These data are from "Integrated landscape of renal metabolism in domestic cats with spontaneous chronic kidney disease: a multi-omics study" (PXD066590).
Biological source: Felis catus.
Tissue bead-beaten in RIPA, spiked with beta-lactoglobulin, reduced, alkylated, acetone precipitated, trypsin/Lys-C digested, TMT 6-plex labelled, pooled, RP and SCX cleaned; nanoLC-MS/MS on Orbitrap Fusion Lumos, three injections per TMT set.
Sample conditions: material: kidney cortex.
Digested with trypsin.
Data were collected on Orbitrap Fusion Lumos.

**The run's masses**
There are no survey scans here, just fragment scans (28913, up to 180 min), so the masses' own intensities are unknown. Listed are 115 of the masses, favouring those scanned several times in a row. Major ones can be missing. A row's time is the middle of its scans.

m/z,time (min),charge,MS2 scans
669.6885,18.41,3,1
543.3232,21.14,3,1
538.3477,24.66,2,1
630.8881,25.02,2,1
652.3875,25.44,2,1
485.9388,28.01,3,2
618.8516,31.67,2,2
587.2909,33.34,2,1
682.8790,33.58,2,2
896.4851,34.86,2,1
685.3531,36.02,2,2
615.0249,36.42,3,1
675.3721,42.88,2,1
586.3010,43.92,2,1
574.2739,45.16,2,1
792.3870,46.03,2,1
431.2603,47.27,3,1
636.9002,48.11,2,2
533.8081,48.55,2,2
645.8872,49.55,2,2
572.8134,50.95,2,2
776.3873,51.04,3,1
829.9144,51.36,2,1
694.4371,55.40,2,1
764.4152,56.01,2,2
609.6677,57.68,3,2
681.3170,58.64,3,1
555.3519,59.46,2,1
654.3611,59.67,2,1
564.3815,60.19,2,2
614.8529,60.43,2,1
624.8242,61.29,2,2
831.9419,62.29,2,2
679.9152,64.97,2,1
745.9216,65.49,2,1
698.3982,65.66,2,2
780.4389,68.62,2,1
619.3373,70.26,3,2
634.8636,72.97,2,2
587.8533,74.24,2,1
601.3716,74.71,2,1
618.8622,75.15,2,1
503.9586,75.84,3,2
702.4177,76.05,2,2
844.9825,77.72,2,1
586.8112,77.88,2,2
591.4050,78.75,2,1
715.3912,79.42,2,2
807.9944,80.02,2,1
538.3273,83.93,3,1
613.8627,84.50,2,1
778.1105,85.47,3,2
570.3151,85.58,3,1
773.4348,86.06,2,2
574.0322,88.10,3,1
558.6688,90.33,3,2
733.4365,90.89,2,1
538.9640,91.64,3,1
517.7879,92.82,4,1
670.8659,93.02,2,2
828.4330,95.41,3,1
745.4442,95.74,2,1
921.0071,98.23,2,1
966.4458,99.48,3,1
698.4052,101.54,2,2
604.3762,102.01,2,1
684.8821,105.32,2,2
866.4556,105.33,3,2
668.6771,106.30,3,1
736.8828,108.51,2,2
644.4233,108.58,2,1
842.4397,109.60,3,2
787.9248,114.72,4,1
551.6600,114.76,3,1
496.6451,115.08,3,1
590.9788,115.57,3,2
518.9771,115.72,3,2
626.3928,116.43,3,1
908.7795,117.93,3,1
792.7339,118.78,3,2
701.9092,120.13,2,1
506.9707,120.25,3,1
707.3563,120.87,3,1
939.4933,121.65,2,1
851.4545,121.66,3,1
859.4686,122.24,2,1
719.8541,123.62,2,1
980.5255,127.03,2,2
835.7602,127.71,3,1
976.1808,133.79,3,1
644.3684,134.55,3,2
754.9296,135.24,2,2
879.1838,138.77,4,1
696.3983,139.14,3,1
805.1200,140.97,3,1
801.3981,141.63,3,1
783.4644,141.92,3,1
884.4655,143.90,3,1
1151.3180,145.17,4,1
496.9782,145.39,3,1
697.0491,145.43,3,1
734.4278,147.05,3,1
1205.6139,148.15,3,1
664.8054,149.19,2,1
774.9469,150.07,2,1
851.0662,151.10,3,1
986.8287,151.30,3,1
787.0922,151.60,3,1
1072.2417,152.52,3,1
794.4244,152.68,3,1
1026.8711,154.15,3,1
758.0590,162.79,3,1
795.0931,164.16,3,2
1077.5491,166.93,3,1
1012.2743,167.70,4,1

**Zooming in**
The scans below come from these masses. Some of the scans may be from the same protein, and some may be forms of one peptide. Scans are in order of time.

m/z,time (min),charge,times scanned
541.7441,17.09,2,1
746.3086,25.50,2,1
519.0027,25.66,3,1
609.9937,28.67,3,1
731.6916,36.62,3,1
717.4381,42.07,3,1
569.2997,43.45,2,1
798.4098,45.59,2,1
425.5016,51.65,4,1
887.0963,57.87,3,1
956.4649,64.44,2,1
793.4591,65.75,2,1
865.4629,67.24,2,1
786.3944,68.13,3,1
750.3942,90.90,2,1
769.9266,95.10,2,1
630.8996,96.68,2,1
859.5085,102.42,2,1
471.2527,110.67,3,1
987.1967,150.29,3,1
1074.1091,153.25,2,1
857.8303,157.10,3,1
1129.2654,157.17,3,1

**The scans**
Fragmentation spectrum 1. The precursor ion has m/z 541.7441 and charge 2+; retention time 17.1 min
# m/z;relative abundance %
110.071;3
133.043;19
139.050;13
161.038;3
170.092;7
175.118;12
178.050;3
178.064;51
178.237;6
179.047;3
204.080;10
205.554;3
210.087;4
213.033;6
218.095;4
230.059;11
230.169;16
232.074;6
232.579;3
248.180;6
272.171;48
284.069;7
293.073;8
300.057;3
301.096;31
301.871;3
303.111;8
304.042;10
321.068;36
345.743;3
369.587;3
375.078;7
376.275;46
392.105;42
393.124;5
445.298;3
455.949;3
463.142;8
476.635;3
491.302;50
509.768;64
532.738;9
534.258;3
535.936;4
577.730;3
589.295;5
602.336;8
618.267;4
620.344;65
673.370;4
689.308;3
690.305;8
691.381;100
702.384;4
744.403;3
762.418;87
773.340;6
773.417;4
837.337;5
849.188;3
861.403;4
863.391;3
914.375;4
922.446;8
Fragment ions: 376.275 y1, 491.302 y2, 620.344 y3, 691.381 y4, 762.418 y5, 922.446 y6, 321.068 b2, 392.105 b3, 463.142 b4, 602.336 y3-H2O, 673.370 y4-H2O, 744.403 y5-H2O, 133.043 a1, 293.073 a2, 532.738 p-H2O++, 204.080 int C(+57.02)A-CO, 232.074 int C(+57.02)A, 303.111 int C(+57.02)AA, 230.169 cleaved tag
Top hit: C(+57.02)C(+57.02)AAEDK(+229.16)
Match probability: 0.99
From: Albumin (ALB, P49064)

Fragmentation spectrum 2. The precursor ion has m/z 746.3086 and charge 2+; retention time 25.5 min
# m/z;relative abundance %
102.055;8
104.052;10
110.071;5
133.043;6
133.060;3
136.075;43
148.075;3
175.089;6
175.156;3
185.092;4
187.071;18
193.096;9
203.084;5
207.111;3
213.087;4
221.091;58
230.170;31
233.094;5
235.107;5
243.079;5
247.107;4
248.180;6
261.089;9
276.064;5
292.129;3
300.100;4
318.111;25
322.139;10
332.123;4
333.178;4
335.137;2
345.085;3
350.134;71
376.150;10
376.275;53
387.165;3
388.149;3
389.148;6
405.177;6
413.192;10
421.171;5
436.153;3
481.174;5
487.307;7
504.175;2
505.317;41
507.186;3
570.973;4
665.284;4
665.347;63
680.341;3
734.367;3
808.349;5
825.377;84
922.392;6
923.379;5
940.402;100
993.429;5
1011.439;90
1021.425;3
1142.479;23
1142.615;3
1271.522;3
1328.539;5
Fragment ions: 376.275 y1, 505.317 y2, 665.347 y3, 825.377 y4, 940.402 y5, 1011.439 y6, 1142.479 y7, 1271.522 y8, 1328.539 y9, 221.091 b2, 350.134 b3, 481.174 b4, 487.307 y2-H2O, 808.349 y4-NH3, 922.392 y5-H2O, 923.379 y5-NH3, 993.429 y6-H2O, 332.123 b3-H2O, 193.096 a2, 322.139 a3, 175.089 int MA-CO, 187.071 int GE, 203.084 int MA, 233.094 int EM-CO, 243.079 int EM-H2O, 261.089 int EM, 276.064 int DC(+57.02), 300.100 int GEM-H2O, 318.111 int GEM, 389.148 int GEMA, 102.055 immonium E, 104.052 immonium M, 133.043 immonium C(cam), 136.075 immonium Y, 230.170 cleaved tag
Top hit: YGEMADC(+57.02)C(+57.02)EK(+229.16)
Match probability: 0.99
From: Albumin (ALB, P49064)

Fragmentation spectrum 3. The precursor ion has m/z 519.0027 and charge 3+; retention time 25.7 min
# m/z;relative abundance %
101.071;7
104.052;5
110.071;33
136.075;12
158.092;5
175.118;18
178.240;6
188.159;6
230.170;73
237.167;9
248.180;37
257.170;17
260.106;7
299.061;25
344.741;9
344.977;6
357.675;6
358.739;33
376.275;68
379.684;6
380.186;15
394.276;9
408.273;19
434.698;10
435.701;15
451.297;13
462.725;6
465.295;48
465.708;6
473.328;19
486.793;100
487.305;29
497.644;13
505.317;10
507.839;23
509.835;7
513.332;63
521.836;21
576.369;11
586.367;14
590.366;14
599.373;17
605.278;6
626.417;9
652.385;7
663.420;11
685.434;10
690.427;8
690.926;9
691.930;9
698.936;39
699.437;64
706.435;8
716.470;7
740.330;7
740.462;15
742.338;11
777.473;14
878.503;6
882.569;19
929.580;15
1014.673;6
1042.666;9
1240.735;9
Fragment ions: 376.275 y1, 513.332 y2, 257.170 y2++, 626.417 y3, 740.462 y4, 716.470 b2, 358.739 b2++, 408.273 b3++, 929.580 b4, 465.295 b4++, 1042.666 b5, 521.836 b5++, 590.366 b6++, 699.437 b2-NH3, 1014.673 a5, 110.071 immonium H, 230.170 cleaved tag
Top hit: (+229.16)-K(+229.16)EVNIHK(+229.16)
Match probability: 0.99
From: PDZ domain-containing protein (GIPC2, A0ABI7XIZ9)

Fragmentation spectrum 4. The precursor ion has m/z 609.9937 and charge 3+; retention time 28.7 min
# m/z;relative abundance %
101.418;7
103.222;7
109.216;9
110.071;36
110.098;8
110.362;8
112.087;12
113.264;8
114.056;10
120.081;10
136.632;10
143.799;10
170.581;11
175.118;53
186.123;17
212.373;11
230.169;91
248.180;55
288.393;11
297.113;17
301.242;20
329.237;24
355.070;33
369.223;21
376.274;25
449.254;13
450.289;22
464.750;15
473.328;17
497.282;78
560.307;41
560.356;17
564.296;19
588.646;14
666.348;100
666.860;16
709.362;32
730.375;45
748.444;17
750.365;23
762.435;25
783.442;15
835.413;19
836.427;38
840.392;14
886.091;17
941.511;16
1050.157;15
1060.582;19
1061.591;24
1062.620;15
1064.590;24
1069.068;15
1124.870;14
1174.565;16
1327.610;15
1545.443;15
Fragment ions: 175.118 y1, 369.223 y3, 497.282 y4, 709.362 y6, 750.365 y14++, 329.237 b1, 762.435 b5, 560.307 b9++, 666.348 b11++, 730.375 b12++, 301.242 a1, 112.087 immonium R-NH3, 120.081 immonium F, 230.169 cleaved tag
Top hit: (+229.16)-VQAFSGSGRPDQPPR
Match probability: 0.90
From: Glycosylated lysosomal membrane protein (GLMP, A0ABI7XEX1)

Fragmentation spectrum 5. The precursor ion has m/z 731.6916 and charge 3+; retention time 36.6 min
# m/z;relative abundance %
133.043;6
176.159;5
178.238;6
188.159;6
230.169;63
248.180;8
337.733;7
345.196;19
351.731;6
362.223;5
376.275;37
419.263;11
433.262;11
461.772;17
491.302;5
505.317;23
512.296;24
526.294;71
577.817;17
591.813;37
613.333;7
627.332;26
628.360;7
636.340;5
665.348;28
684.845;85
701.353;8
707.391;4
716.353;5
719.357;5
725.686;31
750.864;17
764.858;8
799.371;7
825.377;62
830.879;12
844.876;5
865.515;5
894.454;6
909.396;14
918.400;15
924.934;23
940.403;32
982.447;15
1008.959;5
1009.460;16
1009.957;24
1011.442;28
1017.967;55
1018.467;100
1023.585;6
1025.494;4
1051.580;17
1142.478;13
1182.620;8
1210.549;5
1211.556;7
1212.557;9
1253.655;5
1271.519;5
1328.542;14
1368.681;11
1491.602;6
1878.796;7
Relative to scan 2, this peptide measures about 701.45 Da heavier. Shared peaks include scan 2's y2, y3, y4, y5, y6, y7, y8 and y9. Moved by the same mass: that scan's b3 to 1051.580 (b5 here), b4 to 1182.620 (b6 here).
Fragment ions: 376.275 y1, 505.317 y2, 665.348 y3, 825.377 y4, 940.403 y5, 1011.442 y6, 1142.478 y7, 1271.519 y8, 1328.542 y9, 1491.602 y10, 924.934 y11++, 345.196 b1, 351.731 b2++, 865.515 b3, 433.262 b3++, 461.772 b4++, 1051.580 b5, 526.294 b5++, 1182.620 b6, 591.813 b6++, 1253.655 b7, 627.332 b7++, 1368.681 b8, 684.845 b8++, 764.858 b9++, 844.876 b10++, 909.396 b11++, 1023.585 a5, 725.686 p-H2O+++, 707.391 int K(+229.16)YGE, 133.043 immonium C(cam), 230.169 cleaved tag
Top hit: (+229.16)-DK(+229.16)YGEMADC(+57.02)C(+57.02)EK(+229.16)
Match probability: 0.99
From: Albumin (ALB, P49064)

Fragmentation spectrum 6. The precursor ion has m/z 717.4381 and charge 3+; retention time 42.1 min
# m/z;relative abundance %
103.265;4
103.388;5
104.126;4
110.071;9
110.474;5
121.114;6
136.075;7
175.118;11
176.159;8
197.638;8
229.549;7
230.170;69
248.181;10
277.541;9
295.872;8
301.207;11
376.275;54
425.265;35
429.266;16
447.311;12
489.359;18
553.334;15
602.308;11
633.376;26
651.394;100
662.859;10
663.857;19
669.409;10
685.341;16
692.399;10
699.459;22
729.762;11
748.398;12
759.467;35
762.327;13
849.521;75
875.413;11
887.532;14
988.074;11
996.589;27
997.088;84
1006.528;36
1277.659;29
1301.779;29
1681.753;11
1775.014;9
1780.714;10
Fragment ions: 376.275 y1, 447.311 y2, 633.376 y4, 748.398 y5, 553.334 y6++, 1301.779 y8, 651.394 y8++, 887.532 y10++, 849.521 b3, 425.265 b3++, 759.467 b7++, 1775.014 b10, 669.409 int K(+229.16)DPV, 230.170 cleaved tag
Top hit: (+229.16)-FK(+229.16)DPVK(+229.16)DGEAK(+229.16)
Match probability: 0.99
From: V-type proton ATPase catalytic subunit A (ATP6V1A, A0ABI7XGE4)

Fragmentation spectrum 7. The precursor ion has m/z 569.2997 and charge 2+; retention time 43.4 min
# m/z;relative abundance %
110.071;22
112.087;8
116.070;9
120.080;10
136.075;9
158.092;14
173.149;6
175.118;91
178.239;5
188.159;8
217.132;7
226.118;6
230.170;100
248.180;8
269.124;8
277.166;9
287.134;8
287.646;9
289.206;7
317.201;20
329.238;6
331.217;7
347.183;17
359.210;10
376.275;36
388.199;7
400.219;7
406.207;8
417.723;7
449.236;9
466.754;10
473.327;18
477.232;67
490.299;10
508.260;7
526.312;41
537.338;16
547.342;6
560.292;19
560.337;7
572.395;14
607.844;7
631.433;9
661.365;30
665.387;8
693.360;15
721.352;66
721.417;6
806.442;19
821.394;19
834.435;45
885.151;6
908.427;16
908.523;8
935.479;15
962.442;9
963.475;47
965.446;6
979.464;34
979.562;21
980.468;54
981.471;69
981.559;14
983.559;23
Fragment ions: 175.118 y1, 661.365 y5, 821.394 y6, 317.201 b1, 477.232 b2, 721.352 b4, 834.435 b5, 963.475 b6, 158.092 y1-NH3, 287.134 y2-NH3, 400.219 y3-NH3, 289.206 a1, 449.236 a2, 693.360 a4, 806.442 a5, 935.479 a6, 560.292 p-H2O++, 112.087 immonium R-NH3, 120.080 immonium F, 230.170 cleaved tag
Top hit: (+229.16)-SC(+57.02)PFLER
Match probability: 0.95
From: GDP/GTP exchange factor Sec2 N-terminal domain-containing protein (RAB3IL1, A0ABI7ZVQ7)

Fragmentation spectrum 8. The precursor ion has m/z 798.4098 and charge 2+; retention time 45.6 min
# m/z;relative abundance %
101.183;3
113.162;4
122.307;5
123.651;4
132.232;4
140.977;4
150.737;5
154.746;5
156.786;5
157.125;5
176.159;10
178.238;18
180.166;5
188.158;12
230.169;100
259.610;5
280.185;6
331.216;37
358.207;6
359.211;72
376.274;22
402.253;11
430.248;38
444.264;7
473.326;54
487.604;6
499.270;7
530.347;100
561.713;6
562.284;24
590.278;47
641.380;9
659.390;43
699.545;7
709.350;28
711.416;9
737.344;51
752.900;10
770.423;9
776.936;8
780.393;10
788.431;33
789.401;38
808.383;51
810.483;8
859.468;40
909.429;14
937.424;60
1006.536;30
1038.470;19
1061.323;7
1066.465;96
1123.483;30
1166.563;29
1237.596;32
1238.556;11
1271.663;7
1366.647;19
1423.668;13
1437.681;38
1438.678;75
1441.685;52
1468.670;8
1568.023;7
Fragment ions: 376.274 y1, 473.326 y2, 530.347 y3, 659.390 y4, 788.431 y5, 859.468 y6, 1006.536 y7, 1166.563 y8, 1237.596 y9, 359.211 b1, 430.248 b2, 590.278 b3, 737.344 b4, 808.383 b5, 937.424 b6, 1066.465 b7, 1123.483 b8, 641.380 y4-H2O, 770.423 y5-H2O, 331.216 a1, 402.253 a2, 562.284 a3, 709.350 a4, 909.429 a6, 1038.470 a7, 789.401 p-H2O++, 230.169 cleaved tag
Top hit: (+229.16)-EAC(+57.02)FAEEGPK(+229.16)
Match probability: 0.99
From: Albumin (ALB, P49064)

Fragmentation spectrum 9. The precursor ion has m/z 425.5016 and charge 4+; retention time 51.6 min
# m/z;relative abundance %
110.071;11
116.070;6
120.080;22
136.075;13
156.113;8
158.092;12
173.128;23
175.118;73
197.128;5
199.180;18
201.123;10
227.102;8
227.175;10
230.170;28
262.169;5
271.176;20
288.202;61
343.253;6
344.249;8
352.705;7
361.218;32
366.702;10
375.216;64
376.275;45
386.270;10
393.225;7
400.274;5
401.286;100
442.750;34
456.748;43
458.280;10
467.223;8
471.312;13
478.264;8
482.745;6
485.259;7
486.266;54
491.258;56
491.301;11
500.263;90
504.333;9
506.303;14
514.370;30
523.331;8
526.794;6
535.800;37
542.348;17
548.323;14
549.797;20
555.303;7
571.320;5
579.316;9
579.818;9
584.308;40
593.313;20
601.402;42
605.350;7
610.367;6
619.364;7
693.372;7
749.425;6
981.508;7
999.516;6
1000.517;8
Fragment ions: 175.118 y1, 288.202 y2, 401.286 y3, 514.370 y4, 601.402 y5, 386.270 b1, 523.331 b2, 262.169 b2++, 749.425 b4, 375.216 b4++, 456.748 b5++, 999.516 b6, 500.263 b6++, 549.797 b7++, 593.313 b8++, 158.092 y1-NH3, 271.176 y2-NH3, 506.303 b2-NH3, 366.702 b4-NH3++, 981.508 b6-H2O, 491.258 b6-H2O++, 584.308 b8-H2O++, 173.128 int SL-CO, 199.180 int LL-CO, 201.123 int SL, 227.102 int PE, 227.175 int LL, 110.071 immonium H, 136.075 immonium Y, 230.170 cleaved tag
Top hit: (+229.16)-RHPEYSVSLLLR
Match probability: 0.99
From: Albumin (ALB, P49064)

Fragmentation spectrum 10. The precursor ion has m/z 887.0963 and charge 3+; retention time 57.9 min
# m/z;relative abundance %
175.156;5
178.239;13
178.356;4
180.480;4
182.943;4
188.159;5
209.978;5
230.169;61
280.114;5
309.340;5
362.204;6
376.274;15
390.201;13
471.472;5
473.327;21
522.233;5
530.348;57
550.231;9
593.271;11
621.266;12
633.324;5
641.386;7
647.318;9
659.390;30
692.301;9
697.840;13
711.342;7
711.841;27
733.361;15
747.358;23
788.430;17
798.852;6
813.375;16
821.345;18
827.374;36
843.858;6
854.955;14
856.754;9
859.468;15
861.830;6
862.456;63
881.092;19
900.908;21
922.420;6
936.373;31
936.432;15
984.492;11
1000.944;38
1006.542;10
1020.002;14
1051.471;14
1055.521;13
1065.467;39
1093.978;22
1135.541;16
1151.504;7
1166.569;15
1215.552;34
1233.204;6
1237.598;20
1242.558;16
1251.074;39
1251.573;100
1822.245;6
Compared with scan 8, the neutral mass is about 1063.46 Da heavier. Shared peaks include scan 8's y2, y3, y4, y5, y6, y7, y8 and y9.
Fragment ions: 376.274 y1, 473.327 y2, 530.348 y3, 659.390 y4, 788.430 y5, 859.468 y6, 1006.542 y7, 1166.569 y8, 1237.598 y9, 862.456 y11++, 984.492 y13++, 1020.002 y14++, 1055.521 y15++, 1135.541 y16++, 390.201 b1, 550.231 b2, 621.266 b3, 692.301 b4, 821.345 b5, 936.373 b6, 647.318 b7++, 711.841 b8++, 747.358 b9++, 827.374 b10++, 900.908 b11++, 936.432 b12++, 1000.944 b13++, 1065.467 b14++, 1093.978 b15++, 641.386 y4-H2O, 362.204 a1, 522.233 a2, 593.271 a3, 881.092 p-H2O+++, 230.169 cleaved tag
Top hit: (+229.16)-C(+57.02)C(+57.02)AAEDK(+229.16)EAC(+57.02)FAEEGPK(+229.16)
Match probability: 0.99
From: Albumin (ALB, P49064)

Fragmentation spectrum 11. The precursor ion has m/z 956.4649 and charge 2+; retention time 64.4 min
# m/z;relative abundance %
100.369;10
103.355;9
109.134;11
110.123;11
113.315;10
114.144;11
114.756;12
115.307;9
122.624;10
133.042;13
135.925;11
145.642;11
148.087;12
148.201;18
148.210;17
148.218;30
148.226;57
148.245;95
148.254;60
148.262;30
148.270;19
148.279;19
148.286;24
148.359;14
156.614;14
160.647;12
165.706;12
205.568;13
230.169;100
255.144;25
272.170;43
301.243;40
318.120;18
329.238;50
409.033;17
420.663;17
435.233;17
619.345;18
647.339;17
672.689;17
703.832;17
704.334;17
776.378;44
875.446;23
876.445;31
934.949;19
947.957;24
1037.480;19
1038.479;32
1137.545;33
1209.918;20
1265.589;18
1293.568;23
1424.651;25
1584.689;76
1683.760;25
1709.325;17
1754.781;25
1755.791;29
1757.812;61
Fragment ions: 272.170 y2, 435.233 y3, 1037.480 y9, 1265.589 y11, 329.238 b1, 647.339 b4, 776.378 b5, 875.446 b6, 1293.568 b10, 255.144 y2-NH3, 301.243 a1, 619.345 a4, 947.957 p-NH3++, 133.042 immonium C(cam), 230.169 cleaved tag
Top hit: (+229.16)-VC(+57.02)GTEVGC(+57.02)SNIAYPR
Match probability: 0.99
From: Solute carrier family 5 member 2 (SLC5A2, A0ABI7Y3G9)

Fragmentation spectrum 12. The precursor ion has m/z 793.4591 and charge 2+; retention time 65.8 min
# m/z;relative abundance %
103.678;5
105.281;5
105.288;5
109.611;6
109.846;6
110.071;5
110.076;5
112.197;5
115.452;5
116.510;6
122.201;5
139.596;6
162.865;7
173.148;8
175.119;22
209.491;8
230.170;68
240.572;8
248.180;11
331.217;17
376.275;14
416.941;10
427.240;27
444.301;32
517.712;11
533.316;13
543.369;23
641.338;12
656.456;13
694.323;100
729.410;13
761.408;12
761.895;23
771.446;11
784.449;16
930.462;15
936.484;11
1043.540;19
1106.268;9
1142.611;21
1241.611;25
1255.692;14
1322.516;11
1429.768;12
Fragment ions: 175.119 y1, 641.338 y6, 930.462 y9, 1043.540 y10, 1142.611 y11, 1255.692 y12, 331.217 b1, 444.301 b2, 543.369 b3, 656.456 b4, 784.449 p-H2O++, 230.170 cleaved tag
Top hit: (+229.16)-TLVLTSTPASPNR
Match probability: 0.99
From: GDP/GTP exchange factor Sec2 N-terminal domain-containing protein (RAB3IL1, A0ABI7ZVQ7)

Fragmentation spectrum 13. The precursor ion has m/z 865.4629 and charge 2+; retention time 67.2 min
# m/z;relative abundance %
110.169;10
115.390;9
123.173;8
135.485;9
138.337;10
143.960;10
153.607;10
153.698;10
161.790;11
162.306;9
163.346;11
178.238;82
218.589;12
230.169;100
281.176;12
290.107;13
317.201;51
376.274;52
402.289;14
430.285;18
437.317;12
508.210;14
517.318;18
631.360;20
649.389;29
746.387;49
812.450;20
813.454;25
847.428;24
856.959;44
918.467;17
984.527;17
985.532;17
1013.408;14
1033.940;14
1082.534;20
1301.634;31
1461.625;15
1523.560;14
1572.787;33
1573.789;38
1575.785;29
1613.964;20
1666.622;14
Fragment ions: 376.274 y1, 649.389 y3, 812.450 y4, 984.527 y6, 317.201 b1, 430.285 b2, 517.318 b3, 631.360 b4, 746.387 b5, 847.428 b6, 918.467 b7, 1082.534 y7-NH3, 402.289 a2, 856.959 p-NH3++, 230.169 cleaved tag, 985.532 y6 isotope
Top hit: (+229.16)-SISNDTAYC(+57.02)IK(+229.16)
Match probability: 0.99
From: Endoribonuclease LACTB2 (LACTB2, A0ABI7W6Y1)

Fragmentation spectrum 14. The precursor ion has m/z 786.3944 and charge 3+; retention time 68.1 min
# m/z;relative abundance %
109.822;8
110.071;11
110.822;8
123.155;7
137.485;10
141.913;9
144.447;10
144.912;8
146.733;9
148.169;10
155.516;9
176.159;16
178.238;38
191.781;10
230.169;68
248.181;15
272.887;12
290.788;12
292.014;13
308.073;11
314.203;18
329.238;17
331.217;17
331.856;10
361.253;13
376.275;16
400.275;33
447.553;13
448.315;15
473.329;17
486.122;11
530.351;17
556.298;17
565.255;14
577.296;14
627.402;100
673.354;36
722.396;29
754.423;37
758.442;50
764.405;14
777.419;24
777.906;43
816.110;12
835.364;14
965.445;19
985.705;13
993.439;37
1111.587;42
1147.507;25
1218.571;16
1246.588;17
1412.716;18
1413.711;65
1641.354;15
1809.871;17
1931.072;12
Fragment ions: 376.275 y1, 473.329 y2, 530.351 y3, 627.402 y4, 314.203 y4++, 1111.587 y10, 556.298 y10++, 835.364 b5, 993.439 b7, 1147.507 b9, 1246.588 b10, 965.445 a7, 230.169 cleaved tag
Top hit: (+229.16)-MEEESGTPGVPSGN(+0.98)GAPGPK(+229.16)
Match probability: 0.85
Lower-ranked matches: other (0.15)
From: RRM domain-containing protein (HNRNPM, A0ABI7ZIK1)

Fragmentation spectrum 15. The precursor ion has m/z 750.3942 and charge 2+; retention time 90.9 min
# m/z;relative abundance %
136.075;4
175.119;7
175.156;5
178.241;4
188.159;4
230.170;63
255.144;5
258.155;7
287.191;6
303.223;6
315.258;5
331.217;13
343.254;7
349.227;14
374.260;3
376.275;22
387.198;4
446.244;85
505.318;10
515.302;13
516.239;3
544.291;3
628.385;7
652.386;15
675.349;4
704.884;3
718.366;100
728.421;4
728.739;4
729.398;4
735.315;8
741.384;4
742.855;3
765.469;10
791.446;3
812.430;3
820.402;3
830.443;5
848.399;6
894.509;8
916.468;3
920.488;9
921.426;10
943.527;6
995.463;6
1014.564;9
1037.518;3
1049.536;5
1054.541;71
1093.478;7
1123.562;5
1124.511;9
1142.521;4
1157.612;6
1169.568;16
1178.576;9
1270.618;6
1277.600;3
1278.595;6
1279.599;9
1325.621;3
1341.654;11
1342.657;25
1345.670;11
Fragment ions: 376.275 y1, 505.318 y2, 652.386 y3, 765.469 y4, 894.509 y5, 1054.541 y6, 1169.568 y7, 331.217 b1, 446.244 b2, 735.315 b4, 848.399 b5, 995.463 b6, 1124.511 b7, 1037.518 y6-NH3, 303.223 a1, 820.402 a5, 741.384 p-H2O++, 230.170 cleaved tag
Top hit: (+229.16)-TN(+0.98)C(+57.02)ELFEK(+229.16)
Match probability: 0.99
From: Albumin (ALB, P49064)

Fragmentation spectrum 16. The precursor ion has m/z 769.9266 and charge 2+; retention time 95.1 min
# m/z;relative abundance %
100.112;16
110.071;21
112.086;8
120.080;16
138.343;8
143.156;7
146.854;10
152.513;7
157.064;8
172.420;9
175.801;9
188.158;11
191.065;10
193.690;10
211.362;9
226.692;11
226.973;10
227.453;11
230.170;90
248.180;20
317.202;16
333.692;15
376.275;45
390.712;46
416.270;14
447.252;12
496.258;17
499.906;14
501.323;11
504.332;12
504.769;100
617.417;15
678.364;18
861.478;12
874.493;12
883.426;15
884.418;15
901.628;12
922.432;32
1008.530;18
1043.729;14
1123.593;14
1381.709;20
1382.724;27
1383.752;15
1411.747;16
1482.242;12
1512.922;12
Fragment ions: 376.275 y1, 504.332 y2, 617.417 y3, 861.478 y5, 317.202 b1, 416.270 b2, 678.364 b4, 922.432 b6, 120.080 immonium F, 230.170 cleaved tag
Top hit: (+229.16)-SVFDEDLQK(+229.16)
Match probability: 0.99
From: Protein phosphatase 1 regulatory subunit 21 (PPP1R21, A0ABI7X8P7)

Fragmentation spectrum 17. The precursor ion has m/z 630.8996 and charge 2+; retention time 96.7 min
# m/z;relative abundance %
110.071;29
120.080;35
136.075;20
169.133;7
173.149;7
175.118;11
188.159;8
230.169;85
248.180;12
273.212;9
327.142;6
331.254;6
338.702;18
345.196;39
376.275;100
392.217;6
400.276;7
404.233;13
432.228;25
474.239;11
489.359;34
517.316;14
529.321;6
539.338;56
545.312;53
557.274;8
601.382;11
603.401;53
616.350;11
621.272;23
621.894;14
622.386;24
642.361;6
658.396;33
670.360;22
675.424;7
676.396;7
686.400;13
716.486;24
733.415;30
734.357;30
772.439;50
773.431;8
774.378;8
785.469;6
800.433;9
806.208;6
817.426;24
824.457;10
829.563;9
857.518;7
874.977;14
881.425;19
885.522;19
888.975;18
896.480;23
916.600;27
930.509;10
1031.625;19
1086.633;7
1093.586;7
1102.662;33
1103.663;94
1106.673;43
Fragment ions: 376.275 y1, 489.359 y2, 603.401 y3, 716.486 y4, 829.563 y5, 916.600 y6, 345.196 b1, 432.228 b2, 545.312 b3, 658.396 b4, 772.439 b5, 885.522 b6, 404.233 a2, 517.316 a3, 621.894 p-H2O++, 622.386 p-NH3++, 230.169 cleaved tag
Top hit: (+229.16)-DSLINLK(+229.16)
Match probability: 0.99
From: CDGSH iron-sulfur domain-containing protein 2 (A0ABI8A1S3)

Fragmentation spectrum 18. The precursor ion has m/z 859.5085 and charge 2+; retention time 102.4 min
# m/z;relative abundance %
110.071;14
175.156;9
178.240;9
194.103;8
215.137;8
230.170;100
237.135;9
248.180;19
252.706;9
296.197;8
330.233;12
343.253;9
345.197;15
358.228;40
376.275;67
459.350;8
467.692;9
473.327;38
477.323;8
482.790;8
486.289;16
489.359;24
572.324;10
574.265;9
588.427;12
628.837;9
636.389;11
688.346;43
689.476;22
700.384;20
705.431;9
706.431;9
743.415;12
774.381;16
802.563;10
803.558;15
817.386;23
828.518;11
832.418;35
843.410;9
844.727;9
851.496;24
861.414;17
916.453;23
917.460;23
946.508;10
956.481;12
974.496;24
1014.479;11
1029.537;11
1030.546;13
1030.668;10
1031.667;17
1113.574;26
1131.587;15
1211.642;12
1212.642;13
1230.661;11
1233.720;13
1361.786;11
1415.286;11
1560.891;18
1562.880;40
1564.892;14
Fragment ions: 376.275 y1, 489.359 y2, 588.427 y3, 689.476 y4, 802.563 y5, 1030.668 y7, 358.228 b1, 486.289 b2, 688.346 b4, 817.386 b5, 916.453 b6, 1029.537 b7, 1211.642 b9-H2O, 330.233 a1, 230.170 cleaved tag, 917.460 b6 isotope, 1030.546 b7 isotope, 1212.642 b9-H2O isotope
Top hit: (+229.16)-QQSDEVLTVIK(+229.16)
Match probability: 0.99
From: Spondin-1 (SPON1, A0ABI7XIF1)

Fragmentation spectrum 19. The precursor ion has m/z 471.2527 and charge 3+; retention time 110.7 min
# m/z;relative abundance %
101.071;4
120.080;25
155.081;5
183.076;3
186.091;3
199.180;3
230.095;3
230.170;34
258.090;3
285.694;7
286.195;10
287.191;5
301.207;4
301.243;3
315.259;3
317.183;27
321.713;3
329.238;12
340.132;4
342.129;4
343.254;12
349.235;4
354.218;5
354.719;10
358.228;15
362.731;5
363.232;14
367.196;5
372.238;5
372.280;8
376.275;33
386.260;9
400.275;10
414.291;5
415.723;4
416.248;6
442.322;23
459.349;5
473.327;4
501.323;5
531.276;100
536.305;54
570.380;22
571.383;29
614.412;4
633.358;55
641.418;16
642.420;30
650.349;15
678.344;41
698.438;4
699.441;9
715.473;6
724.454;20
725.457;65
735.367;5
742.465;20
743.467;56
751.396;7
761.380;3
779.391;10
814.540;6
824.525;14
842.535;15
Fragment ions: 376.275 y1, 536.305 y2, 633.358 y3, 317.183 y3++, 416.248 b1, 531.276 b2, 678.344 b3, 779.391 b4, 761.380 b4-H2O, 650.349 a3, 751.396 a4, 120.080 immonium F, 230.170 cleaved tag
Top hit: (+229.16)-WDFTPC(+57.02)K(+229.16)
Match probability: 0.99
From: V-type proton ATPase catalytic subunit A (ATP6V1A, A0ABI7XGE4)

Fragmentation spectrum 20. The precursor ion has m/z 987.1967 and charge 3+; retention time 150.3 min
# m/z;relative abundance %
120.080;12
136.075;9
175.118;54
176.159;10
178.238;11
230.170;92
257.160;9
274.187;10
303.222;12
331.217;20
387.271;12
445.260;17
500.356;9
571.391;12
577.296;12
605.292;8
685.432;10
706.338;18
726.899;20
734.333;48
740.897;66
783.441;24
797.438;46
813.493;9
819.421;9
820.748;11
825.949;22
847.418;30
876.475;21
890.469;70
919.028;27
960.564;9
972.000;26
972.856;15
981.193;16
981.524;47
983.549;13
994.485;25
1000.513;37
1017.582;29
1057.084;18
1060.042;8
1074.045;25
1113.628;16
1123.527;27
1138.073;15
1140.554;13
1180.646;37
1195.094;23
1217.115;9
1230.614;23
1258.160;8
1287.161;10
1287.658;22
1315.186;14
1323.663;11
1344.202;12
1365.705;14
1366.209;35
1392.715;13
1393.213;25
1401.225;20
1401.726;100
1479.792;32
Fragment ions: 175.118 y1, 274.187 y2, 387.271 y3, 500.356 y4, 571.391 y5, 685.432 y6, 813.493 y7, 960.564 y8, 1017.582 y9, 1180.646 y10, 1479.792 y13, 919.028 y14++, 983.549 y15++, 1057.084 y16++, 1113.628 y17++, 1258.160 y19++, 1315.186 y20++, 331.217 b1, 445.260 b2, 605.292 b3, 734.333 b4, 847.418 b5, 994.485 b6, 1123.527 b7, 740.897 b8++, 797.438 b9++, 825.949 b10++, 890.469 b11++, 972.000 b12++, 1000.513 b13++, 1074.045 b14++, 1138.073 b15++, 1195.094 b16++, 1230.614 b17++, 1287.161 b18++, 257.160 y2-NH3, 303.222 a1, 577.296 a3, 706.338 a4, 819.421 a5, 981.193 p-H2O+++, 981.524 p-NH3+++, 120.080 immonium F, 136.075 immonium Y, 230.170 cleaved tag, 1287.658 b18++ isotope
Top hit: (+229.16)-TNC(+57.02)ELFEK(+229.16)LGEYGFQNALLVR
Match probability: 0.99
From: Albumin (ALB, P49064)

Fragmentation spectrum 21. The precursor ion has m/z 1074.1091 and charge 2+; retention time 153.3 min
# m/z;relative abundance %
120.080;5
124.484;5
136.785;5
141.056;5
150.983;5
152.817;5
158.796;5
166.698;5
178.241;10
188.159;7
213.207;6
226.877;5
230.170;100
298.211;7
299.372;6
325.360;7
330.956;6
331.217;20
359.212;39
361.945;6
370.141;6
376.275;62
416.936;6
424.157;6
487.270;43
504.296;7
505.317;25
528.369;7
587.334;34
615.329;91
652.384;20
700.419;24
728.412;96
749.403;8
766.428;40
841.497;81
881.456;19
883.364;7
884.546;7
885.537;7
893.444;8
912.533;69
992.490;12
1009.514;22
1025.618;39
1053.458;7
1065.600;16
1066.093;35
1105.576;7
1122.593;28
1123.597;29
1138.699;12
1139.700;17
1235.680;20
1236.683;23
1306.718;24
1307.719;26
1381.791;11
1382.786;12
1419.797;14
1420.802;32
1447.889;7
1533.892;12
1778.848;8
Fragment ions: 376.275 y1, 505.317 y2, 652.384 y3, 766.428 y4, 881.456 y5, 1009.514 y6, 1122.593 y7, 1235.680 y8, 1306.718 y9, 1419.797 y10, 359.212 b1, 487.270 b2, 615.329 b3, 728.412 b4, 841.497 b5, 912.533 b6, 1025.618 b7, 1138.699 b8, 1381.791 b10, 749.403 y4-NH3, 992.490 y6-NH3, 1105.576 y7-NH3, 331.217 a1, 587.334 a3, 700.419 a4, 1065.600 p-NH3++, 298.211 int ILA, 120.080 immonium F, 230.170 cleaved tag, 1066.093 p-NH3++ isotope, 1123.597 y7 isotope, 1236.683 y8 isotope, 1307.719 y9 isotope, 1382.786 b10 isotope
Top hit: (+229.16)-EQQILALLQDNFEK(+229.16)
Match probability: 0.99
From: Endoribonuclease LACTB2 (LACTB2, A0ABI7W6Y1)

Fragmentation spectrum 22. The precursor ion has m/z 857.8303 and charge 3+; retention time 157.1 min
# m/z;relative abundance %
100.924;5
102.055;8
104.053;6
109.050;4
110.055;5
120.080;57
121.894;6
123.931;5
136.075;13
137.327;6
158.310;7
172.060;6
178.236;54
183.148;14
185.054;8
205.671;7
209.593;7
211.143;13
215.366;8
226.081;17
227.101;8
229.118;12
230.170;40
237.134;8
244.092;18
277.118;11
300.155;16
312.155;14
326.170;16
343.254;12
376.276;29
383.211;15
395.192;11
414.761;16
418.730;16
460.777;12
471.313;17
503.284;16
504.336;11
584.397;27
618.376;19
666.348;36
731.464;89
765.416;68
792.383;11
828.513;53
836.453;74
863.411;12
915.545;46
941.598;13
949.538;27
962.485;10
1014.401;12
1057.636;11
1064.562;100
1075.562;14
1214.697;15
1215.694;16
Fragment ions: 376.276 y1, 504.336 y2, 618.376 y3, 414.761 y5++, 915.545 y6, 343.254 b1, 471.313 b2, 584.397 b3, 731.464 b4, 828.513 b5, 941.598 b6, 1214.697 b9, 300.155 int AID, 326.170 int PID, 120.080 immonium F, 230.170 cleaved tag, 1215.694 b9 isotope
Top hit: (+229.16)-IQIFPIDSAIDTISPLNQK(+229.16)
Match probability: 0.99
From: Protein phosphatase 1 regulatory subunit 21 (PPP1R21, A0ABI7X8P7)

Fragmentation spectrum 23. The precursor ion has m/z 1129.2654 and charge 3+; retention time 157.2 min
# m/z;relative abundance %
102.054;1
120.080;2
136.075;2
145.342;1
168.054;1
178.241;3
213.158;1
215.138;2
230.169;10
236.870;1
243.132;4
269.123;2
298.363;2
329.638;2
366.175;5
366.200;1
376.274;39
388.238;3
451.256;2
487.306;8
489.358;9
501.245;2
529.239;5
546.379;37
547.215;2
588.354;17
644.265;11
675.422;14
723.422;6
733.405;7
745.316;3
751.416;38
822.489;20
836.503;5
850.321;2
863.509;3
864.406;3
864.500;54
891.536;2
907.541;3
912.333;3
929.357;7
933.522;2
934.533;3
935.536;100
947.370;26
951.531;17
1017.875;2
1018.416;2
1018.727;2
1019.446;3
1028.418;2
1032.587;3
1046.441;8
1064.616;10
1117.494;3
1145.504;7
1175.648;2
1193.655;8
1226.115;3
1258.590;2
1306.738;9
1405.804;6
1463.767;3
Fragment ions: 376.274 y1, 489.358 y2, 546.379 y3, 675.422 y4, 822.489 y5, 951.531 y6, 1064.616 y7, 1193.655 y8, 1306.738 y9, 1405.804 y10, 1226.115 y20++, 388.238 b2, 487.306 b3, 588.354 b4, 751.416 b5, 864.500 b6, 935.536 b7, 1032.587 b8, 1463.767 b12, 933.522 y6-H2O, 1175.648 y8-H2O, 733.405 b5-H2O, 723.422 a5, 836.503 a6, 907.541 a7, 213.158 int VL, 215.138 int LE-CO, 243.132 int LE, 269.123 int PGN, 366.175 int PPGN, 529.239 int PPGNY, 547.215 int PGNYD, 644.265 int PPGNYD, 102.054 immonium E, 120.080 immonium F, 136.075 immonium Y, 230.169 cleaved tag
Top hit: (+229.16)-GTVTYIAPPGNYDTSDVVLELEFEGIK(+229.16)
Match probability: 0.99
From: V-type proton ATPase catalytic subunit A (ATP6V1A, A0ABI7XGE4)

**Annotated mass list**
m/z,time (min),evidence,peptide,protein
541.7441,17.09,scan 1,C(+57.02)C(+57.02)AAEDK(+229.16),ALB
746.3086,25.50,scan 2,YGEMADC(+57.02)C(+57.02)EK(+229.16),ALB
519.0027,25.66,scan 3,(+229.16)-K(+229.16)EVNIHK(+229.16),GIPC2
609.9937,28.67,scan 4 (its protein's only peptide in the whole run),(+229.16)-VQAFSGSGRPDQPPR,GLMP (rests on one peptide)
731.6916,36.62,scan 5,(+229.16)-DK(+229.16)YGEMADC(+57.02)C(+57.02)EK(+229.16),ALB
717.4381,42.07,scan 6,(+229.16)-FK(+229.16)DPVK(+229.16)DGEAK(+229.16),ATP6V1A
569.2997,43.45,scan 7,(+229.16)-SC(+57.02)PFLER,RAB3IL1
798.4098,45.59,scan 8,(+229.16)-EAC(+57.02)FAEEGPK(+229.16),ALB
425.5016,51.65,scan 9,(+229.16)-RHPEYSVSLLLR,ALB
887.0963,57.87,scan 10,(+229.16)-C(+57.02)C(+57.02)AAEDK(+229.16)EAC(+57.02)FAEEGPK(+229.16),ALB
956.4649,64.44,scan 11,(+229.16)-VC(+57.02)GTEVGC(+57.02)SNIAYPR,SLC5A2
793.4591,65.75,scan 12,(+229.16)-TLVLTSTPASPNR,RAB3IL1
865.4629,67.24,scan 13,(+229.16)-SISNDTAYC(+57.02)IK(+229.16),LACTB2
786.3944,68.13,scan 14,(+229.16)-MEEESGTPGVPSGN(+0.98)GAPGPK(+229.16),HNRNPM
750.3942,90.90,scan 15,(+229.16)-TN(+0.98)C(+57.02)ELFEK(+229.16),ALB
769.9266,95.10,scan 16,(+229.16)-SVFDEDLQK(+229.16),PPP1R21
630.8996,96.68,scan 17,(+229.16)-DSLINLK(+229.16),CDGSH iron-sulfur domain-containing protein 2 (A0ABI8A1S3)
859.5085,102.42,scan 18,(+229.16)-QQSDEVLTVIK(+229.16),SPON1
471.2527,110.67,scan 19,(+229.16)-WDFTPC(+57.02)K(+229.16),ATP6V1A
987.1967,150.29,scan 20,(+229.16)-TNC(+57.02)ELFEK(+229.16)LGEYGFQNALLVR,ALB
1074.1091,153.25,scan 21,(+229.16)-EQQILALLQDNFEK(+229.16),LACTB2
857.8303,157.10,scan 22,(+229.16)-IQIFPIDSAIDTISPLNQK(+229.16),PPP1R21
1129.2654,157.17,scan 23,(+229.16)-GTVTYIAPPGNYDTSDVVLELEFEGIK(+229.16),ATP6V1A

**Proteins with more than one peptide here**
- Scans 1, 2, 5, 8, 9, 10, 15 and 20: 8 peptides of Albumin (ALB, P49064). These scans cover residues 106-117, 361-372, 414-434 and 582-598 of its 608 residues.
- Scans 6, 19 and 23: 3 peptides of V-type proton ATPase catalytic subunit A (ATP6V1A, A0ABI7XGE4). These scans cover residues 134-140, 175-201 and 587-597 of its 618 residues.
- Scans 7 and 12: 2 peptides of GDP/GTP exchange factor Sec2 N-terminal domain-containing protein (RAB3IL1, A0ABI7ZVQ7). These scans cover residues 207-219 and 339-345 of its 481 residues.
- Scans 13 and 21: 2 peptides of Endoribonuclease LACTB2 (LACTB2, A0ABI7W6Y1). These scans cover residues 92-102 and 221-234 of its 288 residues.
- Scans 16 and 22: 2 peptides of Protein phosphatase 1 regulatory subunit 21 (PPP1R21, A0ABI7X8P7). These scans cover residues 260-268 and 435-453 of its 934 residues.